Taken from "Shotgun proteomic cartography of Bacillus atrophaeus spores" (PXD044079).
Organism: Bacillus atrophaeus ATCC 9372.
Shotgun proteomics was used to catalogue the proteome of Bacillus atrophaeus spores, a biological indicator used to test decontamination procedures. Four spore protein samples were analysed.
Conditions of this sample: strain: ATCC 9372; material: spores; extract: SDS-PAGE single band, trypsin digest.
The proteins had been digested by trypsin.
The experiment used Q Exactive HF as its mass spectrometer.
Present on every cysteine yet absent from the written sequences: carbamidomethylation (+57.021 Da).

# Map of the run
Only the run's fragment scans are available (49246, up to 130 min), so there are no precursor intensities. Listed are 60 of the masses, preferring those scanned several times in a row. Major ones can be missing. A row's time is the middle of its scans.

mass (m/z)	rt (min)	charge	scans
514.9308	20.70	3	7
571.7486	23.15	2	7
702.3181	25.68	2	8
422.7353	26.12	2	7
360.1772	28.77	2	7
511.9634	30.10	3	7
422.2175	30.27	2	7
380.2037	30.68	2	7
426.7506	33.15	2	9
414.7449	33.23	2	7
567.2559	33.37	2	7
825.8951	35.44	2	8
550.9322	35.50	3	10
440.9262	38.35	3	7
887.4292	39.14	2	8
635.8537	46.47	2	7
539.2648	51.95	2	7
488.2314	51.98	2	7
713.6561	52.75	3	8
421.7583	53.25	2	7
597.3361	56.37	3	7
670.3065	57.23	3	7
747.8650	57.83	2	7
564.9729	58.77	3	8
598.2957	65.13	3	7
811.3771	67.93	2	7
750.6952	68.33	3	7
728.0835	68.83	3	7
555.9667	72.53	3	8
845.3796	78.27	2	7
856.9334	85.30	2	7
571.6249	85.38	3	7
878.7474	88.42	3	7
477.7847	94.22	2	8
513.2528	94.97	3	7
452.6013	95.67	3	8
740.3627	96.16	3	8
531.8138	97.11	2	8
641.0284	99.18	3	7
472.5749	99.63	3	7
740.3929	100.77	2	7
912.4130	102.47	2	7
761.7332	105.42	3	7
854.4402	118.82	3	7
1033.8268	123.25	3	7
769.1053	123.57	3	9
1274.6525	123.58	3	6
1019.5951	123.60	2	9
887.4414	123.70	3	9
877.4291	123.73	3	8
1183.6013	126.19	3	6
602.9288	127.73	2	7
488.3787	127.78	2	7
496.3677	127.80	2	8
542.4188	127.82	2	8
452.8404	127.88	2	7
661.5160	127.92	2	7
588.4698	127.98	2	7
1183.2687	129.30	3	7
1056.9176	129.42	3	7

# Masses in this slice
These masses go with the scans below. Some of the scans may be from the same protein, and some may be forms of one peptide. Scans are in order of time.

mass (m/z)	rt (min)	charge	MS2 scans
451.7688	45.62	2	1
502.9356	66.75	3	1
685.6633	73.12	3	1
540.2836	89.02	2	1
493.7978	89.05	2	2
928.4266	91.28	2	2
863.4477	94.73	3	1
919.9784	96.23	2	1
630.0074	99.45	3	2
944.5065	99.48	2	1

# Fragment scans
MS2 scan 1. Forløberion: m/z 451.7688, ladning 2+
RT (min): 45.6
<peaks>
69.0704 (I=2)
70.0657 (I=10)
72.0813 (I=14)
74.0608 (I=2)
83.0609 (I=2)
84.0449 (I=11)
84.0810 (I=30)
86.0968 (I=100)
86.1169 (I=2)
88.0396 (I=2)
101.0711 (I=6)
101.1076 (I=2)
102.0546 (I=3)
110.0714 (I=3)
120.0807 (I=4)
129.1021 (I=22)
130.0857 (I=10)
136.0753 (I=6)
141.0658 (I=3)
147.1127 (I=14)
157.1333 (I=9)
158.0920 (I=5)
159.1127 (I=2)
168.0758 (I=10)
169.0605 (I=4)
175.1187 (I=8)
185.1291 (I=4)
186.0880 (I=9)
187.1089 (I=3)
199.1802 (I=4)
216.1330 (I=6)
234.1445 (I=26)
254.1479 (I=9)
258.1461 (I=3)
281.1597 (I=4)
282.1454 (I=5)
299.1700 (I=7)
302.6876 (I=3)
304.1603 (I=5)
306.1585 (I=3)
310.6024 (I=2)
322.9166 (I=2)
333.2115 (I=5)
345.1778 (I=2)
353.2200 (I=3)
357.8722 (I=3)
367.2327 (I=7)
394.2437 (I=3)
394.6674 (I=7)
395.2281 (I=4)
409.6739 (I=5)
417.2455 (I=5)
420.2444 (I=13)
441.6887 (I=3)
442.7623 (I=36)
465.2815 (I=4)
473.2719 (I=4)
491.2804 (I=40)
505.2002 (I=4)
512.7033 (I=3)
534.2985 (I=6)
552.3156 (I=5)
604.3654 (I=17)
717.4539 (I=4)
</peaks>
Putative IDs:
1) QGIIASVSK (near certain, 99%)
Source protein: N-acetylglucosamine-6-phosphate deacetylase (BATR1942_15410, A0ABM5M1L3)
Peaks accounted for: 72.0813 immonium V; 84.0449 immonium Q-NH3; 84.0810 immonium K-NH3; 86.0968 immonium L/I; 101.0711 a1; 101.1076 immonium K; 129.1021 y1-H2O; 130.0857 y1-NH3; 147.1127 y1; 157.1333 internal IA-CO; 158.0920 a2; 159.1127 internal SV-CO; 168.0758 b2-H2O; 169.0605 b2-NH3; 185.1291 internal IA; 186.0880 b2; 187.1089 internal SV; 216.1330 y2-H2O; 234.1445 y2; 258.1461 internal ASV; 281.1597 b3-H2O; 282.1454 b3-NH3; 299.1700 b3; 302.6876 y6 2+; 333.2115 y3; 345.1778 internal ASVS; 394.2437 b4-H2O; 395.2281 b4-NH3; 420.2444 y4; 442.7623 precursor-H2O 2+; 465.2815 b5-H2O; 473.2719 y5-H2O; 491.2804 y5; 552.3156 b6-H2O; 604.3654 y6; 717.4539 y7

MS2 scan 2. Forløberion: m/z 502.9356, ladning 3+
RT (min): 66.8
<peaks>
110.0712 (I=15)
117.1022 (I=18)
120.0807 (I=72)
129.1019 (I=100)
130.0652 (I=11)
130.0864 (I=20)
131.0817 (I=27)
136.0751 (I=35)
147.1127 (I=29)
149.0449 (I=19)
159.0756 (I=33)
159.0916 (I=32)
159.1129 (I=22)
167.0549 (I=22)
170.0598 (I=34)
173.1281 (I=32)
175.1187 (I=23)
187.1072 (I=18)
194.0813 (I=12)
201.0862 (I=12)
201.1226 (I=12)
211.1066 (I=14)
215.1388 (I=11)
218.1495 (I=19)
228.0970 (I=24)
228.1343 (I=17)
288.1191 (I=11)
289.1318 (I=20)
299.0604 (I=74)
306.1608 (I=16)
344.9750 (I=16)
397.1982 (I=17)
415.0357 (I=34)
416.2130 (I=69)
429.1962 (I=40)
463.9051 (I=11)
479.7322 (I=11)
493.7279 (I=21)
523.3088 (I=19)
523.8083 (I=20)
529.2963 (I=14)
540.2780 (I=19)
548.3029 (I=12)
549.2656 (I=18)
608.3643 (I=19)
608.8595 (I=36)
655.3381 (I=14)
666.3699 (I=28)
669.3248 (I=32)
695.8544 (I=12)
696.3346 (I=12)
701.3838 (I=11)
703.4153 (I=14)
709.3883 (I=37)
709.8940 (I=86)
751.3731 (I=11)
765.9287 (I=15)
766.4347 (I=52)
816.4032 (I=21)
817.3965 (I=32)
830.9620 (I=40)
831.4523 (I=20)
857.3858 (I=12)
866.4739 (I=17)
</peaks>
Putative IDs:
1) VQSLNGEIHIPGDK (very likely, 90%)
Source protein: 3-phosphoshikimate 1-carboxyvinyltransferase (aroA, A0ABM5LY41)
Peaks accounted for: 110.0712 immonium H; 129.1019 y1-H2O; 130.0864 y1-NH3; 147.1127 y1; 211.1066 b2-NH3; 228.1343 b2; 416.2130 y4; 529.2963 y5; 540.2780 y10 2+; 695.8544 y13-NH3 2+

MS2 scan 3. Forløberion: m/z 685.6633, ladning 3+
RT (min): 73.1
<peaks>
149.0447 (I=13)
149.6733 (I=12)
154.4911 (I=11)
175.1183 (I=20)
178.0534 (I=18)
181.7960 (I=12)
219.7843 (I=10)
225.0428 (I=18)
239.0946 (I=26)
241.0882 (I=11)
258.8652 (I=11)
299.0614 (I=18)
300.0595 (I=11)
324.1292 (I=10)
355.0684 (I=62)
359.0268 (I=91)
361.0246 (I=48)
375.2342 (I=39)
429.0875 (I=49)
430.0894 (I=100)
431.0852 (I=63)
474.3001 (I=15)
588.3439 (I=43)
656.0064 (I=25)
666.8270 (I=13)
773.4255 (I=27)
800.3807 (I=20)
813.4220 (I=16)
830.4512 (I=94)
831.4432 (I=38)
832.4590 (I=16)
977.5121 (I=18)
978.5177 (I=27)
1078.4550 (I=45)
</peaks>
Putative IDs:
1) AKGLEDGEYDFGGQNVTVR (very likely, 90%)
Source protein: N-acetylglucosamine-6-phosphate deacetylase (BATR1942_15410, A0ABM5M1L3)
Peaks accounted for: 175.1183 y1; 375.2342 y3; 474.3001 y4; 588.3439 y5; 773.4255 y7; 800.3807 b8; 813.4220 y8-NH3; 830.4512 y8; 977.5121 y9; 1078.4550 b10

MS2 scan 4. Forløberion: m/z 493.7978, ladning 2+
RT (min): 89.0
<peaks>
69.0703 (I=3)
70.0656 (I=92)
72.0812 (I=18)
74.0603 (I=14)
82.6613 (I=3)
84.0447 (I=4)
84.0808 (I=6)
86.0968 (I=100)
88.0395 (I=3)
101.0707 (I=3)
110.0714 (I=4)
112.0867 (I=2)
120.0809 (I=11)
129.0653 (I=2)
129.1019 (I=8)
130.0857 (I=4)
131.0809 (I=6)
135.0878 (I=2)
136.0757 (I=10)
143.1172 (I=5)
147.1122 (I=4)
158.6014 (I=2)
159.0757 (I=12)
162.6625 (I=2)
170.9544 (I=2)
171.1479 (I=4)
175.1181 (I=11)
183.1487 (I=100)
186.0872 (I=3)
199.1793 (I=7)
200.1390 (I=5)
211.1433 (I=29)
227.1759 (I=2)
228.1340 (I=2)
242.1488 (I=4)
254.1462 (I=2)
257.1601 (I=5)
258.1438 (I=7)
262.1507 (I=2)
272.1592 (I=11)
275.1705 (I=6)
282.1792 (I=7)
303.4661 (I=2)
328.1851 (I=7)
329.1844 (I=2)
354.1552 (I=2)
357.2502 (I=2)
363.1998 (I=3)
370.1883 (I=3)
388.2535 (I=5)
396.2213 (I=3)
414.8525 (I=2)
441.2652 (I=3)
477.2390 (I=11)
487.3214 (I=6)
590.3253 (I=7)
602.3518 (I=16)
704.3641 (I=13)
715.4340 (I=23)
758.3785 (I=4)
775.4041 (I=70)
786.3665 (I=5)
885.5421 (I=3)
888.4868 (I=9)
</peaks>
Putative IDs:
1) TGIIDVLQK (near certain, 99%)
Source protein: 3-phosphoshikimate 1-carboxyvinyltransferase (aroA, A0ABM5LY41)
Peaks accounted for: 72.0812 immonium V; 74.0603 a1; 84.0447 immonium Q-NH3; 84.0808 immonium K-NH3; 86.0968 immonium L/I; 88.0395 immonium D; 101.0707 immonium Q; 129.1019 y1-H2O; 130.0857 y1-NH3; 131.0809 a2; 147.1122 y1; 159.0757 b2; 254.1462 b3-H2O; 257.1601 y2-H2O; 258.1438 y2-NH3; 272.1592 b3; 275.1705 y2; 328.1851 internal IDV; 388.2535 y3; 487.3214 y4; 602.3518 y5; 715.4340 y6; 885.5421 y8

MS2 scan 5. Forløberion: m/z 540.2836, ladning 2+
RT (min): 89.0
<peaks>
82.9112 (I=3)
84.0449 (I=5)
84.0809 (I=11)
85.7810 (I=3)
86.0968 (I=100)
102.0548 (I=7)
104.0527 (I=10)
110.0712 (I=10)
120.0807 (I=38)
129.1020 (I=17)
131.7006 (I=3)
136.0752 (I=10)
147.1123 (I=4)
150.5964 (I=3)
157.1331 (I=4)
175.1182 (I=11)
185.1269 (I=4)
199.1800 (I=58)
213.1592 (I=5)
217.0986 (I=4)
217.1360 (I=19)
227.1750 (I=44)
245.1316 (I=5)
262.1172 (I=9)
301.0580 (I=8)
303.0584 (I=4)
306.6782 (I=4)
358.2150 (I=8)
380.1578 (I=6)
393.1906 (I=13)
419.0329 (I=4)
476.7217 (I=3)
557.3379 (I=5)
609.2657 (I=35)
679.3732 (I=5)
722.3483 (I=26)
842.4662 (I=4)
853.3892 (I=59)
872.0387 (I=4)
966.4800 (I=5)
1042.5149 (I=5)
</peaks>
Putative IDs:
1) LLMITDSMR (near certain, 99%)
Source protein: N-acetylglucosamine-6-phosphate deacetylase (BATR1942_15410, A0ABM5M1L3)
Peaks accounted for: 86.0968 immonium L/I; 104.0527 immonium M; 175.1182 y1; 199.1800 a2; 217.1360 internal LM-CO; 227.1750 b2; 245.1316 internal LM; 358.2150 b3; 393.1906 y3; 609.2657 y5; 722.3483 y6; 853.3892 y7; 966.4800 y8

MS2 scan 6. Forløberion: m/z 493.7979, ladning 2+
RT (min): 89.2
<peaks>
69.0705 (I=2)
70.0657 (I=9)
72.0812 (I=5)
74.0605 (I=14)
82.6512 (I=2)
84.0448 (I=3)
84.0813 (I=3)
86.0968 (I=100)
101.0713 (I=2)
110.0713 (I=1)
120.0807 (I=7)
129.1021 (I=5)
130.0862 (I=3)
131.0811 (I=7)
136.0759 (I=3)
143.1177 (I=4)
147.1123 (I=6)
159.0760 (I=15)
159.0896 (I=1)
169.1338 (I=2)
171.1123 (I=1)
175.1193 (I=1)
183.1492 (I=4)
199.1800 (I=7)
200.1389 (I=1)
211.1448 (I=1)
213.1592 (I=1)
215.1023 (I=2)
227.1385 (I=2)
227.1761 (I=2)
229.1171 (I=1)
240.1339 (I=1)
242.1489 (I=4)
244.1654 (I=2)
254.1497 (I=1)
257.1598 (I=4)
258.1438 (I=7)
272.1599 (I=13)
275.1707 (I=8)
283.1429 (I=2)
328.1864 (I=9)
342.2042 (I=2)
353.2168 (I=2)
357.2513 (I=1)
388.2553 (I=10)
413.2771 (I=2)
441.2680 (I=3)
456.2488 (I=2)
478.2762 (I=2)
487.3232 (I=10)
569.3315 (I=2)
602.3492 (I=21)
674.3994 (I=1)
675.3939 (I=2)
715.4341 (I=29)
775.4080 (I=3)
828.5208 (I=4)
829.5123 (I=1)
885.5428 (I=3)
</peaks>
Same precursor as scan 4 and at about the same time. The peaks in common include that scan's b3, y1, y2, y3, y4, y5, y6 and y8.
Putative IDs:
1) TGIIDVLQK (near certain, 99%)
Source protein: 3-phosphoshikimate 1-carboxyvinyltransferase (aroA, A0ABM5LY41)
Peaks accounted for: 72.0812 immonium V; 74.0605 a1; 84.0448 immonium Q-NH3; 84.0813 immonium K-NH3; 86.0968 immonium L/I; 101.0713 immonium Q; 129.1021 y1-H2O; 130.0862 y1-NH3; 131.0811 a2; 143.1177 internal GI-CO; 147.1123 y1; 159.0760 b2; 171.1123 internal GI; 199.1800 internal II-CO; 213.1592 internal VL; 215.1023 internal DV; 227.1761 internal II; 229.1171 internal ID; 242.1489 internal LQ; 244.1654 y4 2+; 254.1497 b3-H2O; 257.1598 y2-H2O; 258.1438 y2-NH3; 272.1599 b3; 275.1707 y2; 328.1864 internal IDV; 342.2042 internal IID; 388.2553 y3; 441.2680 internal IIDV; 487.3232 y4; 602.3492 y5; 715.4341 y6; 828.5208 y7; 885.5428 y8

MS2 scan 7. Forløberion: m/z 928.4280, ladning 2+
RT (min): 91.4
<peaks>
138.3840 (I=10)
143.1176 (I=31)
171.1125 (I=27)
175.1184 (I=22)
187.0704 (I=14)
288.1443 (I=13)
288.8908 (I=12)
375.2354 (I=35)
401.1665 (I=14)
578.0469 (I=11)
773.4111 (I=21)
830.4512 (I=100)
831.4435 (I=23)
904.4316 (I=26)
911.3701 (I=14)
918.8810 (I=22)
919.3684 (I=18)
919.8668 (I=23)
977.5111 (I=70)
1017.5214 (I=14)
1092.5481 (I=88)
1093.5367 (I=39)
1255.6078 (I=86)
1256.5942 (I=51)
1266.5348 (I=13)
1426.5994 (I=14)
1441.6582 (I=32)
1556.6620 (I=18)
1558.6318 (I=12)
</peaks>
Against scan 3, this peptide measures about 199.13 Da lighter. Shared peaks include that scan's y1, y3, y7, y8 and y9.
Putative IDs:
1) GLEDGEYDFGGQNVTVR (near certain, 99%)
Source protein: N-acetylglucosamine-6-phosphate deacetylase (BATR1942_15410, A0ABM5M1L3)
Peaks accounted for: 143.1176 a2; 171.1125 b2; 175.1184 y1; 187.0704 internal GE; 375.2354 y3; 773.4111 y7; 830.4512 y8; 977.5111 y9; 1092.5481 y10; 1255.6078 y11; 1441.6582 y13

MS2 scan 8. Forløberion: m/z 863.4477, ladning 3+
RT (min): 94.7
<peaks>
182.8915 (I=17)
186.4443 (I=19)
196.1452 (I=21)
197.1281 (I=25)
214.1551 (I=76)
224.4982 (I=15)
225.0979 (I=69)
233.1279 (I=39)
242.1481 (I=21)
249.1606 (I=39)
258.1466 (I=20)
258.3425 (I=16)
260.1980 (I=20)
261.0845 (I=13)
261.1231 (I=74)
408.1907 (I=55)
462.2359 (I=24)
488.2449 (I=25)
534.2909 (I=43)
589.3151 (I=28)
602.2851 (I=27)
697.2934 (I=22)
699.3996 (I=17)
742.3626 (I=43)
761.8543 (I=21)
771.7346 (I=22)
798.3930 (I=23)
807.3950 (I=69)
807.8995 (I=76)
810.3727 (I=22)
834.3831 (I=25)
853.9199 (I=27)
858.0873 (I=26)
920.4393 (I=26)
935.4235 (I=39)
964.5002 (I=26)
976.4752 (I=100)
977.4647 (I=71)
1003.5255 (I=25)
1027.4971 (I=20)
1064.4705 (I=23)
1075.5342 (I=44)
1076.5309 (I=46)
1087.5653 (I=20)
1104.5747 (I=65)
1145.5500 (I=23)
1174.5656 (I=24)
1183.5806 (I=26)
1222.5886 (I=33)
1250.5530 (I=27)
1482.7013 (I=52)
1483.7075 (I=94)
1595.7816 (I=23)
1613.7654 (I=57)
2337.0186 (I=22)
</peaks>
Putative IDs:
1) YLKEQSIIPSMGHTDADSELLLK (toss-up, 60%)
2) something unlisted (toss-up, 40%)
Source protein: N-acetylglucosamine-6-phosphate deacetylase (BATR1942_15410, A0ABM5M1L3), if the peptide is right
Peaks accounted for: 249.1606 a2; 260.1980 y2; 534.2909 b4; 798.3930 y15-H2O 2+; 807.3950 y15 2+; 807.8995 y15 2+ 13C; 935.4235 b17-NH3 2+; 1003.5255 y9; 1104.5747 y10; 1595.7816 y15-H2O; 1613.7654 y15

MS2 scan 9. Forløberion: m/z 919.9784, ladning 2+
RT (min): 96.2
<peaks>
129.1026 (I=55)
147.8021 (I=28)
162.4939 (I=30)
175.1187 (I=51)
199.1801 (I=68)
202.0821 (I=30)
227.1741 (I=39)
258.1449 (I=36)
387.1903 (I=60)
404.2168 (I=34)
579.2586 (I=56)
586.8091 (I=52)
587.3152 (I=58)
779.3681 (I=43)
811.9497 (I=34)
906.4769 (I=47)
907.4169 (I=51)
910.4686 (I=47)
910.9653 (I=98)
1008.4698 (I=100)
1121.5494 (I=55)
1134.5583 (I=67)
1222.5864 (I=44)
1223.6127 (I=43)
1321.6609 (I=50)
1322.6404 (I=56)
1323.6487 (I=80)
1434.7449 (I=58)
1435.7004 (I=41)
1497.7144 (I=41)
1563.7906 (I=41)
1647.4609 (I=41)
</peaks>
Putative IDs:
1) LINSSTTLTQSIASMDR isolated at M+1 (very likely, 90%)
Source protein: ABC transporter ATP-binding protein (BATR1942_01920, A0ABN3Z6U8)
Peaks accounted for: 175.1187 y1; 199.1801 a2; 202.0821 internal NS; 227.1741 b2; 579.2586 y5; 779.3681 y7; 907.4169 y8; 910.4686 precursor-H2O 2+; 910.9653 precursor-NH3 2+; 1008.4698 y9; 1121.5494 y10; 1222.5864 y11; 1323.6487 y12; 1497.7144 y14

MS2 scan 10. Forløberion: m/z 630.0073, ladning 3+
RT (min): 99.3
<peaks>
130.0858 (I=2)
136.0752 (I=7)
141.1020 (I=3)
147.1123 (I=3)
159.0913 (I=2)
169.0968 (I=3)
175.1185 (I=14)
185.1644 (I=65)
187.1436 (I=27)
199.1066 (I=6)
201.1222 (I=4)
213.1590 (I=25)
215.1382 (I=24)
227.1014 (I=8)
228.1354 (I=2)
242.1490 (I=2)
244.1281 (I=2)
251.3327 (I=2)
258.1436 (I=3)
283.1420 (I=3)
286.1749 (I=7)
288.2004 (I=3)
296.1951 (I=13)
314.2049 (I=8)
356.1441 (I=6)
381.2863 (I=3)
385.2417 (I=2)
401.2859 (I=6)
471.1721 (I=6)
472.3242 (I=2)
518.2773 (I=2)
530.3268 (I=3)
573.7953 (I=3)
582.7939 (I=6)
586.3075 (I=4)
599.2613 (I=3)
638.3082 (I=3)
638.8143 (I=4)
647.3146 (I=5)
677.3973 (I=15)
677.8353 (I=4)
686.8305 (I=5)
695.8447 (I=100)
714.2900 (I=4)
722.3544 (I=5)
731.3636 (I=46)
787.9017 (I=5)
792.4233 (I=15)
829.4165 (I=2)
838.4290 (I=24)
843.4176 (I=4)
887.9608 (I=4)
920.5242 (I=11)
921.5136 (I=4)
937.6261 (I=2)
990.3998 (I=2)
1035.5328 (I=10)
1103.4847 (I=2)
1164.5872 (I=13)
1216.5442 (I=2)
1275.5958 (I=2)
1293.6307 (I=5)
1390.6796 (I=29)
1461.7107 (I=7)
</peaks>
Putative IDs:
1) IVTLAPEEDKDFELIR (near certain, 99%)
Source protein: N-acetylglucosamine-6-phosphate deacetylase (BATR1942_15410, A0ABM5M1L3)
Peaks accounted for: 141.1020 internal AP-CO; 169.0968 internal AP; 175.1185 y1; 185.1644 a2; 187.1436 internal TL-CO; 199.1066 internal PE-CO; 201.1222 internal VT; 213.1590 b2; 215.1382 internal TL; 227.1014 internal PE; 244.1281 internal DK; 286.1749 internal TLA; 288.2004 y2; 296.1951 b3-H2O; 314.2049 b3; 356.1441 internal PEE; 385.2417 internal VTLA; 401.2859 y3; 471.1721 internal PEED; 518.2773 y8 2+; 530.3268 y4; 573.7953 y9-H2O 2+; 582.7939 y9 2+; 599.2613 internal PEEDK; 638.3082 y10-H2O 2+; 638.8143 y10-H2O 2+ 13C; 647.3146 y10 2+; 677.3973 y5; 686.8305 y11-H2O 2+; 695.8447 y11 2+; 714.2900 internal PEEDKD; 722.3544 y12-H2O 2+; 731.3636 y12 2+; 787.9017 y13 2+; 792.4233 y6; 829.4165 y14-H2O 2+; 838.4290 y14 2+; 887.9608 y15 2+; 920.5242 y7; 1035.5328 y8; 1164.5872 y9; 1293.6307 y10; 1390.6796 y11; 1461.7107 y12

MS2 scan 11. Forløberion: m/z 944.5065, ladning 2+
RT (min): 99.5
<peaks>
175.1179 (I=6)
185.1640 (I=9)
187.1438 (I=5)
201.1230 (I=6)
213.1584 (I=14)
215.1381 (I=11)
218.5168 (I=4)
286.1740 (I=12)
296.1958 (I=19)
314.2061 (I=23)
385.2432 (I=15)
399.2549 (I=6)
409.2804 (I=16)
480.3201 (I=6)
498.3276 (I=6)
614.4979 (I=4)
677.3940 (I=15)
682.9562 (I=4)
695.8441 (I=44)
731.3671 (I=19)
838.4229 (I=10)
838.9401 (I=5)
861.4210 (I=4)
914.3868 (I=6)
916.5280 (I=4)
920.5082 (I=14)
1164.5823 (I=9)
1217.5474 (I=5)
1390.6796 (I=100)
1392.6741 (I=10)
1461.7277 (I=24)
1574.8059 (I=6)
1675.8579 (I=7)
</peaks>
The same neutral mass as scan 10, at another charge and at about the same time. Recurring here: scan 10's y5, y7, y9, y11, y11 2+, y12, y12 2+ and y14 2+.
Putative IDs:
1) IVTLAPEEDKDFELIR (near certain, 99%)
Source protein: N-acetylglucosamine-6-phosphate deacetylase (BATR1942_15410, A0ABM5M1L3)
Peaks accounted for: 175.1179 y1; 185.1640 a2; 187.1438 internal TL-CO; 201.1230 internal VT; 213.1584 b2; 215.1381 internal TL; 286.1740 internal TLA; 296.1958 b3-H2O; 314.2061 b3; 385.2432 internal VTLA; 409.2804 b4-H2O; 480.3201 b5-H2O; 498.3276 b5; 677.3940 y5; 695.8441 y11 2+; 731.3671 y12 2+; 838.4229 y14 2+; 920.5082 y7; 1164.5823 y9; 1390.6796 y11; 1461.7277 y12; 1574.8059 y13; 1675.8579 y14

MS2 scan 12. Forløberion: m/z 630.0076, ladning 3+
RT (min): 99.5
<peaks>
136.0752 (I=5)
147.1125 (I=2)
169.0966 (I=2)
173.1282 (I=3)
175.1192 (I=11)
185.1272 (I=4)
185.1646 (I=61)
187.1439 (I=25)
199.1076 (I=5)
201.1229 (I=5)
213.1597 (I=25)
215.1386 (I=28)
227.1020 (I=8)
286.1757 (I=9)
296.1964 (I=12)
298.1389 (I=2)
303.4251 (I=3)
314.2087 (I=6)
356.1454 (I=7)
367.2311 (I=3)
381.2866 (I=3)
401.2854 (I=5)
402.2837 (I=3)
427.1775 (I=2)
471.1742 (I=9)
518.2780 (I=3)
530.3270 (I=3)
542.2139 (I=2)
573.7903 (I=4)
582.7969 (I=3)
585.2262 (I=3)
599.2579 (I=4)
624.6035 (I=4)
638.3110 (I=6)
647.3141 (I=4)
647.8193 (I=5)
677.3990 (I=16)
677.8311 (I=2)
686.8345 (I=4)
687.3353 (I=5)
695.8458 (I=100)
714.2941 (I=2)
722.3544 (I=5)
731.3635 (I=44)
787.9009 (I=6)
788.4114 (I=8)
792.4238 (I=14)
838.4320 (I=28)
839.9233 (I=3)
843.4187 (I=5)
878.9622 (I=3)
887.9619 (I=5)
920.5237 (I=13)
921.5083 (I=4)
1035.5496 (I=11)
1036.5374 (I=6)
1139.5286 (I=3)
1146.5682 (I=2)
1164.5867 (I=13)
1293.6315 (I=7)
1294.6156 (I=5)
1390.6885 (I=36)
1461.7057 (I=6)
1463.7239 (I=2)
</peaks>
Same precursor as scan 10 and at about the same time. The peaks in common include scan 10's y10 2+, y11, y11 2+, y12, y12 2+, y13 2+, y14 2+ and y15 2+.
Putative IDs:
1) IVTLAPEEDKDFELIR (near certain, 99%)
Source protein: N-acetylglucosamine-6-phosphate deacetylase (BATR1942_15410, A0ABM5M1L3)
Peaks accounted for: 169.0966 internal AP; 173.1282 internal VT-CO; 175.1192 y1; 185.1272 internal LA; 185.1646 a2; 187.1439 internal TL-CO; 199.1076 internal PE-CO; 201.1229 internal VT; 213.1597 b2; 215.1386 internal TL; 227.1020 internal PE; 286.1757 internal TLA; 296.1964 b3-H2O; 298.1389 internal APE; 314.2087 b3; 356.1454 internal PEE; 401.2854 y3; 471.1742 internal PEED; 518.2780 y8 2+; 530.3270 y4; 573.7903 y9-H2O 2+; 582.7969 y9 2+; 638.3110 y10-H2O 2+; 647.3141 y10 2+; 647.8193 y10 2+ 13C; 677.3990 y5; 686.8345 y11-H2O 2+; 687.3353 y11-NH3 2+; 695.8458 y11 2+; 714.2941 internal PEEDKD; 722.3544 y12-H2O 2+; 731.3635 y12 2+; 787.9009 y13 2+; 792.4238 y6; 838.4320 y14 2+; 878.9622 y15-H2O 2+; 887.9619 y15 2+; 920.5237 y7; 1035.5496 y8; 1146.5682 y9-H2O; 1164.5867 y9; 1293.6315 y10; 1390.6885 y11; 1461.7057 y12

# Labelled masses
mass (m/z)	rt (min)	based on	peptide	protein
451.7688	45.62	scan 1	QGIIASVSK	N-acetylglucosamine-6-phosphate deacetylase (A0ABM5M1L3)
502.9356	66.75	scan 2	VQSLNGEIHIPGDK	aroA
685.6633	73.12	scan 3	AKGLEDGEYDFGGQNVTVR	N-acetylglucosamine-6-phosphate deacetylase (A0ABM5M1L3)
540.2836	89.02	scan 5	LLMITDSMR	N-acetylglucosamine-6-phosphate deacetylase (A0ABM5M1L3)
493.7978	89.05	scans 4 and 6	TGIIDVLQK	aroA
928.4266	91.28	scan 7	GLEDGEYDFGGQNVTVR	N-acetylglucosamine-6-phosphate deacetylase (A0ABM5M1L3)
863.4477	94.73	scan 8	YLKEQSIIPSMGHTDADSELLLK (uncertain)	N-acetylglucosamine-6-phosphate deacetylase (A0ABM5M1L3), if the peptide is right
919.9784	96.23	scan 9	LINSSTTLTQSIASMDR isolated at M+1	ABC transporter ATP-binding protein (A0ABN3Z6U8)
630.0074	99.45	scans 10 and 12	IVTLAPEEDKDFELIR	N-acetylglucosamine-6-phosphate deacetylase (A0ABM5M1L3)
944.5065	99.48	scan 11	IVTLAPEEDKDFELIR	N-acetylglucosamine-6-phosphate deacetylase (A0ABM5M1L3)

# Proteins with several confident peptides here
- Scans 1, 3, 5, 7, 10, 11 and 12: 5 peptides of N-acetylglucosamine-6-phosphate deacetylase (BATR1942_15410, A0ABM5M1L3). These scans cover residues 28-36, 174-189 and 276-303 of its 395 residues. Scan 8 may belong here too.
- Scans 2, 4 and 6: 2 peptides of 3-phosphoshikimate 1-carboxyvinyltransferase (aroA, A0ABM5LY41). These scans cover residues 6-19 and 261-269 of its 428 residues.